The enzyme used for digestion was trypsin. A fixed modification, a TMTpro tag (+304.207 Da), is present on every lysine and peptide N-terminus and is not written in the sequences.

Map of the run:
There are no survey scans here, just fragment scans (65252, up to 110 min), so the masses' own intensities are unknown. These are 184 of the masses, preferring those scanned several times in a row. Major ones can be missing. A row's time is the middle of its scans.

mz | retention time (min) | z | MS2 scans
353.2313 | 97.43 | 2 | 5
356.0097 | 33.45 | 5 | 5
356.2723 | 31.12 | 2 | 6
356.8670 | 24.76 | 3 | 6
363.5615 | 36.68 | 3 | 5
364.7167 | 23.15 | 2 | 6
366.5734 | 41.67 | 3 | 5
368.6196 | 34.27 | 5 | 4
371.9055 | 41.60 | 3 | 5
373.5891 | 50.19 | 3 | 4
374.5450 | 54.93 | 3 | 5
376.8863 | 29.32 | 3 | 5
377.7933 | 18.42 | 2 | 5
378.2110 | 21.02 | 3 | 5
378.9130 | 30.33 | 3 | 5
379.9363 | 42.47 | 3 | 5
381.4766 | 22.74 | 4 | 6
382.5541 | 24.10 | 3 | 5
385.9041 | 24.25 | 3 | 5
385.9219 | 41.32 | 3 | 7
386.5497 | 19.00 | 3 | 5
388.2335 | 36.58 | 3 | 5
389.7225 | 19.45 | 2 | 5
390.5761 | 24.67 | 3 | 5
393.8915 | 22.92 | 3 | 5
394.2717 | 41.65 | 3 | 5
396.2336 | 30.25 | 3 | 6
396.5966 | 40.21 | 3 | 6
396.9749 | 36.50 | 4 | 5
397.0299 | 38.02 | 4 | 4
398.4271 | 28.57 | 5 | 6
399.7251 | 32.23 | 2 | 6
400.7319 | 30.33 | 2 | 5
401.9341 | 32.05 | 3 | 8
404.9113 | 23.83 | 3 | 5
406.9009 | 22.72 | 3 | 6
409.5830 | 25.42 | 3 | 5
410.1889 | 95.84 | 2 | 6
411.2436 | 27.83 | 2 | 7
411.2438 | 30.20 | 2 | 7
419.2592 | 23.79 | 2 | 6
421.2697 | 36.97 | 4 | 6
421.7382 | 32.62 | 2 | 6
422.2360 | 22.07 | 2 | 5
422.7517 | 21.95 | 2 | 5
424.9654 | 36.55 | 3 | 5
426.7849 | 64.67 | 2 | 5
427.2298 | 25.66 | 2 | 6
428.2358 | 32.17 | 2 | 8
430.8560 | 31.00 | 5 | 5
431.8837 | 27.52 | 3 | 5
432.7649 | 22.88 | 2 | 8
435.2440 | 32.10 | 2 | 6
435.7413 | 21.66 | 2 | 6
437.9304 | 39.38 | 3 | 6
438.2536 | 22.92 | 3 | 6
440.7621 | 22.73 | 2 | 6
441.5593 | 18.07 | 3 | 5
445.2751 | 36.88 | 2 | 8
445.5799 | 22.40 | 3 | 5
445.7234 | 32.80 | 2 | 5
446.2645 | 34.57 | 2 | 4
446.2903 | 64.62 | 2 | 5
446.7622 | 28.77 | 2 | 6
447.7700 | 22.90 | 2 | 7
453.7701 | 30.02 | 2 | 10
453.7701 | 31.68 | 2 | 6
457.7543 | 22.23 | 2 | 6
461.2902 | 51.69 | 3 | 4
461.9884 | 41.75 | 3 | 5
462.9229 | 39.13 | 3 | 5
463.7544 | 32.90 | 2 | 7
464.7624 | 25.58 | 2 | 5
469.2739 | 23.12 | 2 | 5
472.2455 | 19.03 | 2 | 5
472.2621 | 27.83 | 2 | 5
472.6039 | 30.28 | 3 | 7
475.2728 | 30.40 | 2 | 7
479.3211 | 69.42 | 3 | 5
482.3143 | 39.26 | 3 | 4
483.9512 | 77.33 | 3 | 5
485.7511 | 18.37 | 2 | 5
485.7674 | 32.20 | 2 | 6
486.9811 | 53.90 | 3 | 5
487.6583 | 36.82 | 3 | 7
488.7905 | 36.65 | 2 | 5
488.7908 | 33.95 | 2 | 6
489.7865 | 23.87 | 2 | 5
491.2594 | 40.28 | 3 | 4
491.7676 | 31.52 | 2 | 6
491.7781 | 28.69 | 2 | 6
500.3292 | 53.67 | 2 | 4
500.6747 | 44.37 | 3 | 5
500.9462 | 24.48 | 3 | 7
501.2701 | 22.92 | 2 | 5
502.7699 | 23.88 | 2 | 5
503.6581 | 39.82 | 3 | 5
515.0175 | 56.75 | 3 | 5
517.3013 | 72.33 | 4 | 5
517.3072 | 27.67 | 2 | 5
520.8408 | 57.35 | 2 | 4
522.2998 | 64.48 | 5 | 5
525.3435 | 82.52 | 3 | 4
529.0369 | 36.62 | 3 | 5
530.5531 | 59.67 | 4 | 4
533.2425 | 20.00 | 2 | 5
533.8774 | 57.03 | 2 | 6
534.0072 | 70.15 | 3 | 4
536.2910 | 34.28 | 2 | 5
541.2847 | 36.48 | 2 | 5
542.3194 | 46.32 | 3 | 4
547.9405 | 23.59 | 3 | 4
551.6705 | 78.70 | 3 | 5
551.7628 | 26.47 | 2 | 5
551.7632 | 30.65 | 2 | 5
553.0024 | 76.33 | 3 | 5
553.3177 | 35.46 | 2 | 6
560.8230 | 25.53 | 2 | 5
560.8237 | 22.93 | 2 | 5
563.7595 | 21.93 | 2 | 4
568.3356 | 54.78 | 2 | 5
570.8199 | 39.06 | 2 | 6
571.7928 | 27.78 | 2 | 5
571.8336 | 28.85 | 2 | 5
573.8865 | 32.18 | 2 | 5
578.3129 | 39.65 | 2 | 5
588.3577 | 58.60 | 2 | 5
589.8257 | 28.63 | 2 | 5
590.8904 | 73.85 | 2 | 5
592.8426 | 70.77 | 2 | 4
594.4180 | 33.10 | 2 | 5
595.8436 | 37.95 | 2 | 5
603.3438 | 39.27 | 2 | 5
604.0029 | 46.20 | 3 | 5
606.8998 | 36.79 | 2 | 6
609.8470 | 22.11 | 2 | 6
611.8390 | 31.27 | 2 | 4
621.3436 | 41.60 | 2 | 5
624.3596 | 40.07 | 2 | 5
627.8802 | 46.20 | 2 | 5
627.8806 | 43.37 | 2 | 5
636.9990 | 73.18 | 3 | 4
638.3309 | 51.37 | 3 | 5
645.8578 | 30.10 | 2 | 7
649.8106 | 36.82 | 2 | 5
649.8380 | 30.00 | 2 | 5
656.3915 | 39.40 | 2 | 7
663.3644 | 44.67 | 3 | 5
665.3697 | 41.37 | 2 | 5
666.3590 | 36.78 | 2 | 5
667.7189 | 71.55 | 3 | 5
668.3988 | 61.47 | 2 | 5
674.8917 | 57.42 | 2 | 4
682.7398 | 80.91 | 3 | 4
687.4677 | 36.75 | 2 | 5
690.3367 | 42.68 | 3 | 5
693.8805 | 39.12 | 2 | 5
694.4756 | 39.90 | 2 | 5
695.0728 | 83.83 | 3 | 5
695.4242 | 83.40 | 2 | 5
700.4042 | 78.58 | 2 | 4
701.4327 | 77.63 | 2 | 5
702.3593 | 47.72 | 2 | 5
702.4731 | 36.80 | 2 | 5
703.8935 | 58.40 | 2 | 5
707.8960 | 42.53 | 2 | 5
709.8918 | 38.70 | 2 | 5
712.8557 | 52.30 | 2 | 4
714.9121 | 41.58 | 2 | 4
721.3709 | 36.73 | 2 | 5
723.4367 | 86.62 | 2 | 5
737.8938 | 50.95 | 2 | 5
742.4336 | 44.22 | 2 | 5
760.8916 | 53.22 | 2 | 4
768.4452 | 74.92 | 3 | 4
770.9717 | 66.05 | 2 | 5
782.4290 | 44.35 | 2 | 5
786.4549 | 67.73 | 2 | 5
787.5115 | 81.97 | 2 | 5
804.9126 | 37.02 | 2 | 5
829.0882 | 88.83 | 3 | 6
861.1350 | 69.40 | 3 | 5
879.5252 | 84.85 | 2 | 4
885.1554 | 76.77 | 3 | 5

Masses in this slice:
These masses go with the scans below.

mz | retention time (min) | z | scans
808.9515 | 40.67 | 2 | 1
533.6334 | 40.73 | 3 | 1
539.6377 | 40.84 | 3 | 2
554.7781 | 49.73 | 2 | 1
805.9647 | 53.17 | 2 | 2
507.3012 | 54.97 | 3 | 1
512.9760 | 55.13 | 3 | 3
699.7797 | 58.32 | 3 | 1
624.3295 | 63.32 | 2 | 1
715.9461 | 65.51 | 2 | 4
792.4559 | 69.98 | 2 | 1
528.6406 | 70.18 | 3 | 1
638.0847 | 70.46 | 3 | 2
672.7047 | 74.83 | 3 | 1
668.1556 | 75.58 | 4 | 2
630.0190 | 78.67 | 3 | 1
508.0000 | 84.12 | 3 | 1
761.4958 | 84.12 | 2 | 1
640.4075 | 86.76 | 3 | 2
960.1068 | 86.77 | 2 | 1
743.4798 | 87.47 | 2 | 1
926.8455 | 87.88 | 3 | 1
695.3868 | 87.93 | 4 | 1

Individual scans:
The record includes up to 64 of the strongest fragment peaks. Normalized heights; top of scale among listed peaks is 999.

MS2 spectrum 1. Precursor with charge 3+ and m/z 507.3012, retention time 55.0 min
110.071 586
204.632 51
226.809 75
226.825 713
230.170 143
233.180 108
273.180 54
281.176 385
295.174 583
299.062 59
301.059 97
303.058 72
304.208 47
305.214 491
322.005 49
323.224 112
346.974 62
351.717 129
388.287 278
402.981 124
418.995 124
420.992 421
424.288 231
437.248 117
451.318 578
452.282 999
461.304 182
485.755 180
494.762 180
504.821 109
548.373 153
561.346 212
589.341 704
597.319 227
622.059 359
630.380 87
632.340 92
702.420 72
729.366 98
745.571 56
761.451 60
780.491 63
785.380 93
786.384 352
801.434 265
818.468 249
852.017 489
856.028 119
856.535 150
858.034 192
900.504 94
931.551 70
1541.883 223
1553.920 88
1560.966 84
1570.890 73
Peptide call: FHLGNN[Ammonia-loss]VK
Confidence: likely
Peak assignments:
* 452.282 = b1
* 589.341 = b2
* 110.071 = imm(H)
* 295.174 = b2^2
* 451.318 = y1
* 305.214 = intact tag
* 801.434 = y5-17
* 818.468 = y5
* 424.288 = a1
* 561.346 = a2
* 485.755 = b6^2
* 351.717 = b3^2
* 437.248 = b5^2
* 630.380 = y3-17
* 702.420 = b3
* 931.551 = y6
* 761.451 = y4

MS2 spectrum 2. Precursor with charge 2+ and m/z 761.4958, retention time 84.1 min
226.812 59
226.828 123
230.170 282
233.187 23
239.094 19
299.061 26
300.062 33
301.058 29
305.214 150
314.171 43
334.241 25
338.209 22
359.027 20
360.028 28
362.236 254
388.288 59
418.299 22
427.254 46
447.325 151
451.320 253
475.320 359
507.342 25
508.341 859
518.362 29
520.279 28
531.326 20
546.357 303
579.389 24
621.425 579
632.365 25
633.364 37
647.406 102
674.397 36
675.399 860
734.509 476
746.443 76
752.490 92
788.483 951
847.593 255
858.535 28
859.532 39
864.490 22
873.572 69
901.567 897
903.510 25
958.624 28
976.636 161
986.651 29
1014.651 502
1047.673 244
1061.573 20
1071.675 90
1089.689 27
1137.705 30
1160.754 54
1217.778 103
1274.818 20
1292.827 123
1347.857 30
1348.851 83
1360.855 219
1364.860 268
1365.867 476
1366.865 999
Peptide call: GIAEIIIGK
Confidence: near certain
Peak assignments:
* 788.483 = b5
* 901.567 = b6
* 675.399 = b4
* 508.341 = y2
* 621.425 = y3
* 1014.651 = b7
* 734.509 = y4
* 475.320 = b2
* 546.357 = b3
* 847.593 = y5
* 362.236 = b1
* 451.320 = y1
* 1047.673 = y7
* 976.636 = y6
* 447.325 = a2
* 305.214 = intact tag
* 647.406 = a4
* 752.490 = prec-18^2
* 1071.675 = b8
* 873.572 = a6
* 1160.754 = y8
* 427.254 = IAEI internal
* 314.171 = IAE internal
* 986.651 = a7
* 518.362 = a3
* 958.624 = y6-18
* 334.241 = a1

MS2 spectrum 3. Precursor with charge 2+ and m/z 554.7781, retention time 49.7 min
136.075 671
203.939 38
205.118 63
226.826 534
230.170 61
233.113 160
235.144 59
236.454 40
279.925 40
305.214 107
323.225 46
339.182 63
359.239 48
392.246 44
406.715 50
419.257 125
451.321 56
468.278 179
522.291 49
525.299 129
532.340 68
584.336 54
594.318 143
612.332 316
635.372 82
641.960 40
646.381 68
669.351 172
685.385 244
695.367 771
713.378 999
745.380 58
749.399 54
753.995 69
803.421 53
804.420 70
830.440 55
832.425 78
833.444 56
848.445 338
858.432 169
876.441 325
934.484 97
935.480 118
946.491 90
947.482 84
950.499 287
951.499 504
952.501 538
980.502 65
Peptide call: YGSTYVD
Confidence: likely
Peak assignments:
* 713.378 = b4
* 695.367 = b4-18
* 136.075 = imm(Y)
* 848.445 = a5
* 876.441 = b5
* 612.332 = b3
* 685.385 = a4
* 468.278 = b1
* 858.432 = b5-18
* 233.113 = y2
* 594.318 = b3-18
* 525.299 = b2
* 305.214 = intact tag
* 584.336 = a3

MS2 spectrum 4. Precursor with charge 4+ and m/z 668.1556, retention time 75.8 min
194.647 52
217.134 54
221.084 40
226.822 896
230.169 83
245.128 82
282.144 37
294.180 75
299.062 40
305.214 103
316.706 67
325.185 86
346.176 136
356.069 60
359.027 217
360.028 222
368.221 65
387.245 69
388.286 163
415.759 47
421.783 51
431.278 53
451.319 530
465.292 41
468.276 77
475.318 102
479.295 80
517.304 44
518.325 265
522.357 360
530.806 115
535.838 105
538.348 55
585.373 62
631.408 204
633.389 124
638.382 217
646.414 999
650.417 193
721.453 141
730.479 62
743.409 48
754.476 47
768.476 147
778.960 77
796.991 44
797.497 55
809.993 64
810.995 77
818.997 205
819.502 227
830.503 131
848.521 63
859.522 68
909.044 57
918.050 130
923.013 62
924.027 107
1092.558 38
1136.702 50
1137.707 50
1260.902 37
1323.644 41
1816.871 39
Peptide call: NVLVEKPFTPTLAEAK
Confidence: toss-up
Alternative assignments: NVLVEKPFTPTLAQAK isolated at M+1 - toss-up
Another sequence also explains some of the peaks.
Peak assignments, taking the likeliest candidate:
* 646.414 = b6^2
* 451.319 = y1
* 522.357 = y2
* 518.325 = b2
* 819.502 = b9^2+i
* 818.997 = b9^2
* 631.408 = b3
* 768.476 = b8^2
* 346.176 = PFT internal
* 918.050 = b11^2
* 633.389 = y3-18
* 305.214 = intact tag
* 859.522 = b5
* 809.993 = b9-18^2
* 730.479 = b4
* 909.044 = b11-18^2

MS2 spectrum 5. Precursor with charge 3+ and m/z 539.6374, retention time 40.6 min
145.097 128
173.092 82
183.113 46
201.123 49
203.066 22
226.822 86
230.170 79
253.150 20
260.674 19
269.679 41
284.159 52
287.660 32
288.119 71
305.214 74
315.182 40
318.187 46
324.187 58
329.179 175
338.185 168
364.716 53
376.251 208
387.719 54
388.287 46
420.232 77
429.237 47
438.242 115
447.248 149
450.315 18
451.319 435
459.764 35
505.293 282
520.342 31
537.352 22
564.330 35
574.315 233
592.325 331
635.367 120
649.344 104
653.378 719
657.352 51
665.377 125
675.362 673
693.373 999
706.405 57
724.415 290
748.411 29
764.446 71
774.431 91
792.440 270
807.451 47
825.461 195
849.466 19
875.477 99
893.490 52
Peptide call: AESTVTADSK
Confidence: near certain
Peak assignments:
* 693.373 = b4
* 653.378 = y3
* 675.362 = b4-18
* 451.319 = y1
* 592.325 = b3
* 724.415 = y4
* 505.293 = b2
* 792.440 = b5
* 574.315 = b3-18
* 376.251 = b1
* 825.461 = y5
* 145.097 = TA-28 internal
* 665.377 = a4
* 635.367 = y3-18
* 875.477 = b6-18
* 774.431 = b5-18
* 173.092 = TA internal
* 305.214 = intact tag
* 288.119 = TAD internal
* 764.446 = a5
* 706.405 = y4-18
* 893.490 = b6
* 201.123 = TV internal
* 807.451 = y5-18
* 318.187 = y3-18^2
* 183.113 = TV-18 internal
* 269.679 = y2^2
* 564.330 = a3
* 520.342 = y2-18
* 203.066 = DS internal
* 260.674 = y2-18^2

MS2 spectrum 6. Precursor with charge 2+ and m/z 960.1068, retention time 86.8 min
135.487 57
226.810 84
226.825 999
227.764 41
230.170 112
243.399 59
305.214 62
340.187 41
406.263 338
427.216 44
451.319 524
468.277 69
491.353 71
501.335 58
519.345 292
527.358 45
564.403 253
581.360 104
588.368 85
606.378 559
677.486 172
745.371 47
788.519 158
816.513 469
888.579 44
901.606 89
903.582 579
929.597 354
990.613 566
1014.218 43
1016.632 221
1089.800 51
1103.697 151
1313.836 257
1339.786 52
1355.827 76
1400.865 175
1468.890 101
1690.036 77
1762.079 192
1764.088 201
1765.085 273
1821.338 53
Peptide call: TISPLISPELLK
Confidence: near certain
Peak assignments:
* 903.582 = y5
* 990.613 = y6
* 606.378 = b3
* 451.319 = y1
* 816.513 = b5
* 929.597 = b6
* 406.263 = b1
* 519.345 = b2
* 1313.836 = y9
* 564.403 = y2
* 1016.632 = b7
* 1400.865 = y10
* 677.486 = y3
* 788.519 = y4-18
* 1103.697 = y7
* 1468.890 = b11
* 901.606 = a6
* 588.368 = b3-18
* 491.353 = a2
* 305.214 = intact tag
* 501.335 = b2-18
* 427.216 = ISPE internal
* 340.187 = PEL internal

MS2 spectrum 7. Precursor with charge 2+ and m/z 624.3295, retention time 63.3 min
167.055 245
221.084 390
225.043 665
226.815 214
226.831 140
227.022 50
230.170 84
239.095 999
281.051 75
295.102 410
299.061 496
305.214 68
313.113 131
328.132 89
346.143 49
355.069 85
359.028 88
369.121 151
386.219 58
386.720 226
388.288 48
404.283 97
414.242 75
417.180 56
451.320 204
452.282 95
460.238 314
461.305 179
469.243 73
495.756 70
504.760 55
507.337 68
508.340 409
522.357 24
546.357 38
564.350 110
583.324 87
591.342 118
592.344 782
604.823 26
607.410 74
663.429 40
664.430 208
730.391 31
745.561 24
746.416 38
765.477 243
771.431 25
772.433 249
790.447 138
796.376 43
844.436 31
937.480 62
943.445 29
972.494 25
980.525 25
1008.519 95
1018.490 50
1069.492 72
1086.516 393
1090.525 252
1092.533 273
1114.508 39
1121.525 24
Peptide call: FMFNQTR
Confidence: very likely
Peak assignments:
* 452.282 = b1
* 583.324 = b2
* 305.214 = intact tag
* 386.219 = y3-18
* 796.376 = y6
* 844.436 = b4
* 730.391 = b3
* 972.494 = b5
Further peaks fit a co-eluting peptide: VGMPTM[Oxidation]AVTGVGK, charge 3, m/z 624.69; its peaks: y1 451.320, b2 461.305, y2 508.340, b3 592.344, y3 607.410, y4 664.430, y5 765.477, b5 790.447, b6 937.480, b7 1008.519

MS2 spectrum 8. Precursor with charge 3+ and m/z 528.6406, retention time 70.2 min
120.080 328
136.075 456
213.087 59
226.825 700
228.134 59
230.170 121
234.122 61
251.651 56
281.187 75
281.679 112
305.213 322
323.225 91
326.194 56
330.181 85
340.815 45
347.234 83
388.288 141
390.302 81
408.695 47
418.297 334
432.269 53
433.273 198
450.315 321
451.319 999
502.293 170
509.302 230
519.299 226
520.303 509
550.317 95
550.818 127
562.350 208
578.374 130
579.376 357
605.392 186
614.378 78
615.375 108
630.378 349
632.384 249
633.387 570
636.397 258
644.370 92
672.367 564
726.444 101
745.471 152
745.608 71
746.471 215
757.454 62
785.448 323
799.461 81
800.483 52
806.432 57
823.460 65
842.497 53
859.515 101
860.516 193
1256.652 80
Peptide call: GFYLYGQK
Confidence: near certain
Peak assignments:
* 451.319 = y1
* 672.367 = b3
* 136.075 = imm(Y)
* 579.376 = y2
* 120.080 = imm(F)
* 785.448 = b4
* 305.213 = intact tag
* 636.397 = y3
* 509.302 = b2
* 562.350 = y2-17
* 281.679 = y2-17^2
* 644.370 = a3
* 799.461 = y4
* 757.454 = a4

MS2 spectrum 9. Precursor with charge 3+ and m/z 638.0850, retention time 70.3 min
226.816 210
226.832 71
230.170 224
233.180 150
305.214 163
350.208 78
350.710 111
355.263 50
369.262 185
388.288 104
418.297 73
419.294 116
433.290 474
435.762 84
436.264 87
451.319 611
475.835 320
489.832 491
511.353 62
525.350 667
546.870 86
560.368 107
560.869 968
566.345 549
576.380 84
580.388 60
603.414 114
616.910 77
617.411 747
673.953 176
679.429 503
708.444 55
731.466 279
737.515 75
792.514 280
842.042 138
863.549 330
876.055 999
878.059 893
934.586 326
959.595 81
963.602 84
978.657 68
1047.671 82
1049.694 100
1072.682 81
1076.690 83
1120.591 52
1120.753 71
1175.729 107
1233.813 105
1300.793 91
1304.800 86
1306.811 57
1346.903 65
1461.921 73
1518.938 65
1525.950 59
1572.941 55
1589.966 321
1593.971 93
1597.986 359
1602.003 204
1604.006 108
Peptide call: KQIAALIDK
Confidence: near certain
Peak assignments:
* 560.869 = b5^2
* 617.411 = b6^2
* 525.350 = b4^2
* 451.319 = y1
* 566.345 = y2
* 679.429 = y3
* 489.832 = b3^2
* 433.290 = b2^2
* 863.549 = y5
* 934.586 = y6
* 792.514 = y4
* 731.466 = b8^2
* 369.262 = b1^2
* 673.953 = b7^2
* 305.214 = intact tag
* 1175.729 = y8
* 1233.813 = b6
* 1049.694 = b4
* 1047.671 = y7
* 737.515 = b1
* 1461.921 = b8
* 978.657 = b3
* 1346.903 = b7

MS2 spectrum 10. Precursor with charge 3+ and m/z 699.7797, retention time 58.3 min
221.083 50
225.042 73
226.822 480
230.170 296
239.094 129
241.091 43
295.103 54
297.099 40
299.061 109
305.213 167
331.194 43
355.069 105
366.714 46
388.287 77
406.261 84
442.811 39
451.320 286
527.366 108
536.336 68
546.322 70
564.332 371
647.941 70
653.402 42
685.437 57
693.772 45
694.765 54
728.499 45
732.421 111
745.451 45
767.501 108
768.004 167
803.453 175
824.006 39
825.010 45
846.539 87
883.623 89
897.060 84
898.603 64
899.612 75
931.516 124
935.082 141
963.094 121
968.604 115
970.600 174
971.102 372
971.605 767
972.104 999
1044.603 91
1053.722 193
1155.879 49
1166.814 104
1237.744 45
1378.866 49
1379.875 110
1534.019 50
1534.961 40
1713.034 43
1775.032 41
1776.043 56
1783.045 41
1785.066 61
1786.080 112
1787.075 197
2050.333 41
Peptide call: TGTPAAQIGLKK
Confidence: near certain
Peak assignments:
* 564.332 = b3
* 451.320 = y1
* 1053.722 = y4
* 803.453 = b6
* 305.213 = intact tag
* 768.004 = y9^2+i
* 931.516 = b7
* 732.421 = b5
* 527.366 = y4^2
* 767.501 = y9^2
* 1166.814 = y5
* 1044.603 = b8
* 883.623 = y2
* 846.539 = y11^2
* 406.261 = b1
* 647.941 = y6^2
* 546.322 = b3-18
* 536.336 = a3
* 693.772 = prec-18^3
* 824.006 = b11^2

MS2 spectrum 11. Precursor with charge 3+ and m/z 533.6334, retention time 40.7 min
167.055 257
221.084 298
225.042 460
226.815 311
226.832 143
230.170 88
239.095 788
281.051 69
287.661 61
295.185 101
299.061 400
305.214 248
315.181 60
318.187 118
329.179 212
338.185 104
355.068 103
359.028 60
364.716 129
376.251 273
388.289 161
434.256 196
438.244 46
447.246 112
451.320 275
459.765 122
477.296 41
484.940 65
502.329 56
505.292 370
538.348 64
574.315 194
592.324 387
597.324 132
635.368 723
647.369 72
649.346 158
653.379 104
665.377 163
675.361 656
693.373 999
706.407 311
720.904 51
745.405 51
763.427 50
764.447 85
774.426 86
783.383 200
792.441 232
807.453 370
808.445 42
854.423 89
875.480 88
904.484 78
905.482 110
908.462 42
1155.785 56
Against scan 5, the neutral mass is about 18.01 Da lighter. The peaks in common include scan 5's b1, b2, b3, b4, b5 and y1. Shifted by that mass: scan 5's y3 to 635.368, y4 to 706.407, y5 to 807.453.
Peptide call: AESTVTAD[Dehydrated]SK
Confidence: toss-up
Alternative assignments: AESTVTADS[Dehydrated]K - long shot
Same sequence; the site is what is uncertain.
Peak assignments, taking the likeliest candidate:
* 693.373 = b4
* 635.368 = y3
* 675.361 = b4-18
* 592.324 = b3
* 807.453 = y5
* 505.292 = b2
* 706.407 = y4
* 451.320 = y1
* 376.251 = b1
* 305.214 = intact tag
* 792.441 = b5
* 574.315 = b3-18
* 665.377 = a4
* 318.187 = y3^2
* 875.480 = b6-18
* 774.426 = b5-18
* 764.447 = a5
* 538.348 = y2
* 477.296 = a2

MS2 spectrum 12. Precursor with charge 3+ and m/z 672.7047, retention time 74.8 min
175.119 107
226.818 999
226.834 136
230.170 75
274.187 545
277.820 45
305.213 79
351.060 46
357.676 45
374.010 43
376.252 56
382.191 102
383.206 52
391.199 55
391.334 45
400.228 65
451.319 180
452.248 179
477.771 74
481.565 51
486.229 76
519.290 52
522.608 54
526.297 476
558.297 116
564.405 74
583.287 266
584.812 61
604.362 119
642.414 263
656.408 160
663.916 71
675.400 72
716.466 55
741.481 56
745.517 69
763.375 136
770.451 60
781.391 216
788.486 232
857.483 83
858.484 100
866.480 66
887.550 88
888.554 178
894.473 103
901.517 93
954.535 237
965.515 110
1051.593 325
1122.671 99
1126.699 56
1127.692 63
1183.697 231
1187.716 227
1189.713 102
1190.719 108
Peptide call: M[Oxidation]MPTLAPPSVLSAPQR
Confidence: very likely
Peak assignments:
* 526.297 = y10^2
* 1051.593 = y10
* 583.287 = b2
* 954.535 = y9
* 781.391 = b4
* 452.248 = b1
* 763.375 = b4-18
* 558.297 = y5
* 965.515 = b6
* 175.119 = y1
* 894.473 = b5
* 901.517 = b6-64
* 857.483 = y8
* 305.213 = intact tag
* 477.771 = y9^2
* 866.480 = a5
* 400.228 = y3
* 770.451 = y7
* 383.206 = y3-17
* 519.290 = b2-64

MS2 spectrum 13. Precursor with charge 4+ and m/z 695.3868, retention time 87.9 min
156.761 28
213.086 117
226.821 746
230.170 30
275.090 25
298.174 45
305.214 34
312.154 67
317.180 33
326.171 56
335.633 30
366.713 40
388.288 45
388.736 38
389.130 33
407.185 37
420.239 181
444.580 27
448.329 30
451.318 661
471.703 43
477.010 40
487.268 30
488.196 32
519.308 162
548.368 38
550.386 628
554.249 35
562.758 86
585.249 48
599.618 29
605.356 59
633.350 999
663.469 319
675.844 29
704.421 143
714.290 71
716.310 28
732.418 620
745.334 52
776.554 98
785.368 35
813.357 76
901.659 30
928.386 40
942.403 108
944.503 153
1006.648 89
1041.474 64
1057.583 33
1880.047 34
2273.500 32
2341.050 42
Peptide call: DVNVPDIGSDEVEVTEILVK
Confidence: near certain
Peak assignments:
* 633.350 = b3
* 451.318 = y1
* 550.386 = y2
* 732.418 = b4
* 663.469 = y3
* 420.239 = b1
* 519.308 = b2
* 944.503 = b6
* 704.421 = a4
* 213.086 = PD internal
* 776.554 = y4
* 1006.648 = y6
* 312.154 = VPD internal
* 605.356 = a3
* 326.171 = PDI internal
* 585.249 = PDIGSD internal
* 305.214 = intact tag
* 1057.583 = b7
* 389.130 = GSDE internal

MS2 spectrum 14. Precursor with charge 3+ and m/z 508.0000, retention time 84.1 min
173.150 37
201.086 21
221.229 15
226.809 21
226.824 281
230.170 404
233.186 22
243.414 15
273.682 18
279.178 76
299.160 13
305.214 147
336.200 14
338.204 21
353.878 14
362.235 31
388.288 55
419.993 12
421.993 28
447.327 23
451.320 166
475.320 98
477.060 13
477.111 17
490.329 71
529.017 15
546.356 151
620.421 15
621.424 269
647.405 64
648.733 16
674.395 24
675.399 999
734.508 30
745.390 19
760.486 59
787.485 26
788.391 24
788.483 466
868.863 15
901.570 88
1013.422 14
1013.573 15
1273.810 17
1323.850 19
Same neutral mass as scan 2, in a different charge state and at about the same time. Recurring here: scan 2's b2, b3, b4, b5, b6, y1, y3 and y4.
Peptide call: GIAEIIIGK
Confidence: near certain
Peak assignments:
* 675.399 = b4
* 788.483 = b5
* 621.424 = y3
* 451.320 = y1
* 546.356 = b3
* 305.214 = intact tag
* 475.320 = b2
* 901.570 = b6
* 490.329 = y2-18
* 647.405 = a4
* 760.486 = a5
* 362.235 = b1
* 734.508 = y4
* 447.327 = a2
* 201.086 = AE internal

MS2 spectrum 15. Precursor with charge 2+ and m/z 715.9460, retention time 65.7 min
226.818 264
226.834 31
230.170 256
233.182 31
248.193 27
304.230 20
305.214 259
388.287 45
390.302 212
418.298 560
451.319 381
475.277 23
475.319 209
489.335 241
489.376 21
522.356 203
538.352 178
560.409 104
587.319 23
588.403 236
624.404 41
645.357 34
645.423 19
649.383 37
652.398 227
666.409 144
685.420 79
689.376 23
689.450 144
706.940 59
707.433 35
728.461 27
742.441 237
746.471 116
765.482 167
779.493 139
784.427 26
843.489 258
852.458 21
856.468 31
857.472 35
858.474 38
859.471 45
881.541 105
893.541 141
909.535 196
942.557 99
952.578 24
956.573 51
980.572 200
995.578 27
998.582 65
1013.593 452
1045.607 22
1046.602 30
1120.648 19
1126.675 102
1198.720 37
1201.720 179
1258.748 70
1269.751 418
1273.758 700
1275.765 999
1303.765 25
Peptide call: LGLTGYAK
Confidence: near certain
Peak assignments:
* 418.298 = b1
* 1013.593 = y7
* 451.319 = y1
* 305.214 = intact tag
* 843.489 = y5
* 742.441 = y4
* 588.403 = b3
* 390.302 = a1
* 475.319 = b2
* 522.356 = y2
* 980.572 = b7
* 909.535 = b6
* 689.450 = b4
* 746.471 = b5
* 881.541 = a6
* 560.409 = a3
* 685.420 = y3
* 706.940 = prec-18^2
* 956.573 = y6
* 707.433 = prec-17^2
* 995.578 = y7-18
* 728.461 = b5-18
* 952.578 = a7

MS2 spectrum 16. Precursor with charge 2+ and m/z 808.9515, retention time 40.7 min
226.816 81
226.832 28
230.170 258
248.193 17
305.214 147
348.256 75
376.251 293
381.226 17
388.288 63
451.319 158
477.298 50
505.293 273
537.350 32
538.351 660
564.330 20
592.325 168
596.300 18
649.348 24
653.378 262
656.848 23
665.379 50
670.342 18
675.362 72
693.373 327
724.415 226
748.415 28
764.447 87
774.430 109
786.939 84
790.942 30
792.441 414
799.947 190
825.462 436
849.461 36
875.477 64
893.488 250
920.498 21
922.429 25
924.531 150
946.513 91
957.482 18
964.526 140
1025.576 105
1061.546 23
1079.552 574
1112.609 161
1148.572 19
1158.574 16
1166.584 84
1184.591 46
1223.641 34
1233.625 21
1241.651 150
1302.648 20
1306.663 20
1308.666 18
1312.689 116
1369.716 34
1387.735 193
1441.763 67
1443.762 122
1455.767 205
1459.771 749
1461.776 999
The same neutral mass as scan 5, in a different charge state and at about the same time. Recurring here: that scan's b3, b4, b5, b6, y1, y3, y4 and y5.
Peptide call: AESTVTADSK
Confidence: near certain
Peak assignments:
* 538.351 = y2
* 1079.552 = b8
* 825.462 = y5
* 792.441 = b5
* 693.373 = b4
* 376.251 = b1
* 505.293 = b2
* 653.378 = y3
* 893.488 = b6
* 724.415 = y4
* 799.947 = prec-18^2
* 592.325 = b3
* 1112.609 = y8
* 451.319 = y1
* 924.531 = y6
* 1241.651 = y9
* 305.214 = intact tag
* 964.526 = b7
* 774.430 = b5-18
* 1025.576 = y7
* 946.513 = b7-18
* 764.447 = a5
* 1166.584 = b9
* 348.256 = a1
* 675.362 = b4-18
* 875.477 = b6-18
* 665.379 = a4
* 477.298 = a2
* 1223.641 = y9-18
* 1061.546 = b8-18
* 564.330 = a3
* 1148.572 = b9-18

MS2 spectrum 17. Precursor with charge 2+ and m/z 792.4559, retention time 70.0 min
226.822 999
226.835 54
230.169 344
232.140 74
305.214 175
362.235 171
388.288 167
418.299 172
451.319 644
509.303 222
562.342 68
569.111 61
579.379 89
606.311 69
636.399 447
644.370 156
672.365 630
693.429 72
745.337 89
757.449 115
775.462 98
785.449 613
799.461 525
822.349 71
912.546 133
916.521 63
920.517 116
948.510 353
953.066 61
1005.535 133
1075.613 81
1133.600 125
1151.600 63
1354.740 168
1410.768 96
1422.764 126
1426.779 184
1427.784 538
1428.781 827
The same neutral mass as scan 8, in a different charge state and at about the same time. Recurring here: scan 8's b2, b3, b4, y1, y2, y3 and y4.
Peptide call: GFYLYGQK
Confidence: near certain
Peak assignments:
* 451.319 = y1
* 672.365 = b3
* 785.449 = b4
* 799.461 = y4
* 636.399 = y3
* 948.510 = b5
* 509.303 = b2
* 305.214 = intact tag
* 362.235 = b1
* 644.370 = a3
* 912.546 = y5
* 1005.535 = b6
* 1133.600 = b7
* 920.517 = a5
* 579.379 = y2
* 1075.613 = y6

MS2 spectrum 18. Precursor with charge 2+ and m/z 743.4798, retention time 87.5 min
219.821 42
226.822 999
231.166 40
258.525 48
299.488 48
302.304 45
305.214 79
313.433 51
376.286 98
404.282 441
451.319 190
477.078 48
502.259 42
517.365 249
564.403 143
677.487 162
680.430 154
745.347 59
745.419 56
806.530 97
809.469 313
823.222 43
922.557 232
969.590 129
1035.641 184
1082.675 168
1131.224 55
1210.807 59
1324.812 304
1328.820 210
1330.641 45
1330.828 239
Peptide call: VLYEILK
Confidence: near certain
Peak assignments:
* 404.282 = b1
* 809.469 = b4
* 517.365 = b2
* 922.557 = b5
* 451.319 = y1
* 1035.641 = b6
* 1082.675 = y6
* 677.487 = y3
* 680.430 = b3
* 564.403 = y2
* 969.590 = y5
* 376.286 = a1
* 806.530 = y4
* 305.214 = intact tag

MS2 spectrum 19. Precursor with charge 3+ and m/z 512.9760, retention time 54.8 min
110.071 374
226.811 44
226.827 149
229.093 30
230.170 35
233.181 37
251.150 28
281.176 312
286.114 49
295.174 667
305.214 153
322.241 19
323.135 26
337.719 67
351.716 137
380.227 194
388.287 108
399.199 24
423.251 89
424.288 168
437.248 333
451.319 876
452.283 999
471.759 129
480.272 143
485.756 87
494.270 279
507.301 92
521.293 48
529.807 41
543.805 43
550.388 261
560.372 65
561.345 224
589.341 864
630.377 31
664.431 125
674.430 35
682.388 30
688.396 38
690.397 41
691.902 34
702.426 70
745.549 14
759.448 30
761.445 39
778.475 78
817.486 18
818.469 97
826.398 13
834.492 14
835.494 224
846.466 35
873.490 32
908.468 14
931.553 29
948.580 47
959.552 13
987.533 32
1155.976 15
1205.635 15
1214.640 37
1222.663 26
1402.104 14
Peptide call: FHLGNNVK
Confidence: near certain
Peak assignments:
* 452.283 = b1
* 451.319 = y1
* 589.341 = b2
* 295.174 = b2^2
* 110.071 = imm(H)
* 437.248 = b5^2
* 494.270 = b6^2
* 550.388 = y2
* 835.494 = y5
* 561.345 = a2
* 380.227 = b4^2
* 424.288 = a1
* 305.214 = intact tag
* 351.716 = b3^2
* 664.431 = y3
* 818.469 = y5-17
* 507.301 = prec-17^3
* 485.756 = b6-17^2
* 778.475 = y4
* 702.426 = b3
* 286.114 = GNN internal
* 948.580 = y6
* 543.805 = b7^2
* 761.445 = y4-17
* 674.430 = a3
* 987.533 = b6
* 873.490 = b5
* 759.448 = b4
* 229.093 = NN internal
* 931.553 = y6-17
* 251.150 = HL internal
* 399.199 = LGNN internal

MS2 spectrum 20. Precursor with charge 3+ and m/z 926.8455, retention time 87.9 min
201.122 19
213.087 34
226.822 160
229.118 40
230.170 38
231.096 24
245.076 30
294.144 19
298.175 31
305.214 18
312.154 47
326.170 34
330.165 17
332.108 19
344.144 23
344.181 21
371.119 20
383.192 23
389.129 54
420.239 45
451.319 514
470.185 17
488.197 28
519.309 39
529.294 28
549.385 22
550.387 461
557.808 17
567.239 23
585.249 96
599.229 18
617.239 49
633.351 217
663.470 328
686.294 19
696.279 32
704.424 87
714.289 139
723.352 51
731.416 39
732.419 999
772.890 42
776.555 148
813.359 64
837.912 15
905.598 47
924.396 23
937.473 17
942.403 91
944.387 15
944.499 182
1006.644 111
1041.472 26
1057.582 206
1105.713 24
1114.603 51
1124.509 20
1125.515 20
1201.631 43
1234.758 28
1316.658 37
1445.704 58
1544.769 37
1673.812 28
The same neutral mass as scan 13, in a different charge state and at about the same time. The peaks in common include scan 13's b4, b6, b7, y1, y2, y3, y4 and y6.
Peptide call: DVNVPDIGSDEVEVTEILVK
Confidence: near certain
Peak assignments:
* 732.419 = b4
* 451.319 = y1
* 550.387 = y2
* 663.470 = y3
* 633.351 = b3
* 1057.582 = b7
* 944.499 = b6
* 776.555 = y4
* 1006.644 = y6
* 585.249 = PDIGSD internal
* 704.424 = a4
* 1445.704 = b11
* 389.129 = GSDE internal
* 1114.603 = b8
* 905.598 = y5
* 312.154 = VPD internal
* 420.239 = b1
* 1201.631 = b9
* 229.118 = DI internal
* 519.309 = b2
* 1316.658 = b10
* 1544.769 = b12
* 326.170 = PDI internal
* 213.087 = PD internal
* 245.076 = DE internal
* 1673.812 = b13
* 1234.758 = y8
* 231.096 = TE internal
* 1105.713 = y7
* 344.144 = DEV internal
* 383.192 = PDIG internal
* 344.181 = TEI internal
* 201.122 = VT internal
* 332.108 = SDE internal
* 305.214 = intact tag
* 330.165 = EVT internal

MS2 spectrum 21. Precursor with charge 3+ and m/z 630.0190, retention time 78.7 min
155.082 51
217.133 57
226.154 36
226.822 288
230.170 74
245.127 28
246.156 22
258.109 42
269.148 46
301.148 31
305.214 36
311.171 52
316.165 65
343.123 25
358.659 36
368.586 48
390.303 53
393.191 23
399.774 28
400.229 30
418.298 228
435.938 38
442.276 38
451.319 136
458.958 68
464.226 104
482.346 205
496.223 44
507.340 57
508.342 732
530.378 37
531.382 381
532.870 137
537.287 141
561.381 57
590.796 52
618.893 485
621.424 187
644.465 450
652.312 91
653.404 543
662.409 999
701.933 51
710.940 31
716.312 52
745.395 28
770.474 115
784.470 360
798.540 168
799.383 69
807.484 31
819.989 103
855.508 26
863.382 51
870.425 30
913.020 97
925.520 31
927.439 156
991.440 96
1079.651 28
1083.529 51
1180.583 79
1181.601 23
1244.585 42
Peptide call: IILPGVGAFDHAM[Oxidation]AR
Confidence: near certain
Peak assignments:
* 644.465 = b3
* 531.382 = b2
* 418.298 = b1
* 798.540 = b5
* 927.439 = y9-64
* 537.287 = y5-64
* 464.226 = y4
* 991.440 = y9
* 652.312 = y6-64
* 1180.583 = y12-64
* 799.383 = y7-64
* 390.303 = a1
* 311.171 = PGVG internal
* 716.312 = y6
* 863.382 = y7
* 1083.529 = y11-64
* 269.148 = y5-64^2
* 496.223 = y9^2
* 1244.585 = y12
* 358.659 = y6^2
* 305.214 = intact tag
* 301.148 = y5^2
* 400.229 = y4-64
* 870.425 = y8-64
* 393.191 = y3
* 246.156 = y2

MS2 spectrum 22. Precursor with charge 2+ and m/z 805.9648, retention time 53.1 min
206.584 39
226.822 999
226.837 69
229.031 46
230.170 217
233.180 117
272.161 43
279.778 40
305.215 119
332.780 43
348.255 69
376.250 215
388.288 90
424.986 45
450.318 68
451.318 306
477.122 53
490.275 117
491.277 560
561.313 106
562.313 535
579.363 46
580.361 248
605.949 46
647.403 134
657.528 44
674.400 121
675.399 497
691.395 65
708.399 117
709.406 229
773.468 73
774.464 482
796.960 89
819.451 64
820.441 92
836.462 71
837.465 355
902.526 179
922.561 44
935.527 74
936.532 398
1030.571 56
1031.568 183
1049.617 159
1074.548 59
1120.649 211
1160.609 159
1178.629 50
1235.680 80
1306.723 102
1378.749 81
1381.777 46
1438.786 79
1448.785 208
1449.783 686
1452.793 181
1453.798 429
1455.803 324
Peptide call: ADAIVQEEK
Confidence: near certain
Peak assignments:
* 491.277 = b2
* 562.313 = b3
* 675.399 = b4
* 774.464 = b5
* 936.532 = y5
* 837.465 = y4
* 451.318 = y1
* 580.361 = y2
* 709.406 = y3
* 376.250 = b1
* 1120.649 = y7
* 1031.568 = b7
* 902.526 = b6
* 1049.617 = y6
* 1160.609 = b8
* 647.403 = a4
* 305.215 = intact tag
* 820.441 = y4-17
* 796.960 = prec-18^2
* 1235.680 = y8
* 348.255 = a1
* 691.395 = y3-18
* 819.451 = y4-18

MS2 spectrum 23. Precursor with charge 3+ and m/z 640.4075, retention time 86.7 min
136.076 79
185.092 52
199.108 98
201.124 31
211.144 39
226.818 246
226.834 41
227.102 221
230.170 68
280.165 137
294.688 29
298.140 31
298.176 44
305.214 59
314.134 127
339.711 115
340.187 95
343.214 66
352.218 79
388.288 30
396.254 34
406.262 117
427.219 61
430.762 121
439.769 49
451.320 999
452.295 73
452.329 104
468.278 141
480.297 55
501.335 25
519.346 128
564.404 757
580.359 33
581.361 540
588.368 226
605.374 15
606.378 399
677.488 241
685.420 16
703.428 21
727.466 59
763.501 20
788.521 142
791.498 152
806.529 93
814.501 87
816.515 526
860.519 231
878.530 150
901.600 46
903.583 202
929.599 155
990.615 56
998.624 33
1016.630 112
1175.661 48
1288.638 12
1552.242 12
The same neutral mass as scan 6, in a different charge state and at about the same time. The peaks in common include that scan's b5, b6, b7, y1, y2, y3, y5 and y6.
Peptide call: TISPLISPELLK
Confidence: near certain
Peak assignments:
* 451.320 = y1
* 564.404 = y2
* 816.515 = b5
* 606.378 = b3
* 677.488 = y3
* 588.368 = b3-18
* 227.102 = PE internal
* 903.583 = y5
* 929.599 = b6
* 788.521 = y4-18
* 280.165 = ISP-18 internal
* 519.346 = b2
* 314.134 = SPE internal
* 406.262 = b1
* 1016.630 = b7
* 199.108 = PE-28 internal
* 340.187 = PEL internal
* 806.529 = y4
* 452.295 = y5^2
* 427.219 = ISPE internal
* 305.214 = intact tag
* 990.615 = y6
* 185.092 = SP internal
* 901.600 = a6
* 298.176 = ISP internal
* 211.144 = PL internal
* 998.624 = b7-18
* 201.124 = IS internal
* 501.335 = b2-18
* 703.428 = b4
* 685.420 = b4-18

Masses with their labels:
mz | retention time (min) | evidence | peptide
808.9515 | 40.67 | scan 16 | AESTVTADSK
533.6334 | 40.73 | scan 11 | AESTVTAD[Dehydrated]SK (site uncertain)
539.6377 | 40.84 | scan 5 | AESTVTADSK
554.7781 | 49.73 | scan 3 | YGSTYVD (uncertain)
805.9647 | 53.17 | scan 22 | ADAIVQEEK
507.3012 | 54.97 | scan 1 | FHLGNN[Ammonia-loss]VK (uncertain)
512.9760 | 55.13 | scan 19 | FHLGNNVK
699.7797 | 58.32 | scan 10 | TGTPAAQIGLKK
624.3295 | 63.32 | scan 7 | FMFNQTR
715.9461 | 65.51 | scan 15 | LGLTGYAK
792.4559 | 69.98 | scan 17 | GFYLYGQK
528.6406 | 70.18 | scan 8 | GFYLYGQK
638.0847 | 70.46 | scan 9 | KQIAALIDK
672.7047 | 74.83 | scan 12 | M[Oxidation]MPTLAPPSVLSAPQR
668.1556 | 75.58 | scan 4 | NVLVEKPFTPTLAEAK (uncertain)
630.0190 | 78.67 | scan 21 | IILPGVGAFDHAM[Oxidation]AR
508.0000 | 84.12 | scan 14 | GIAEIIIGK
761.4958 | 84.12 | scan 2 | GIAEIIIGK
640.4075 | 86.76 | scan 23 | TISPLISPELLK
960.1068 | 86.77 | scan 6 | TISPLISPELLK
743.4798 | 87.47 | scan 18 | VLYEILK
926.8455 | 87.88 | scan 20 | DVNVPDIGSDEVEVTEILVK
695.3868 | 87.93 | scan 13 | DVNVPDIGSDEVEVTEILVK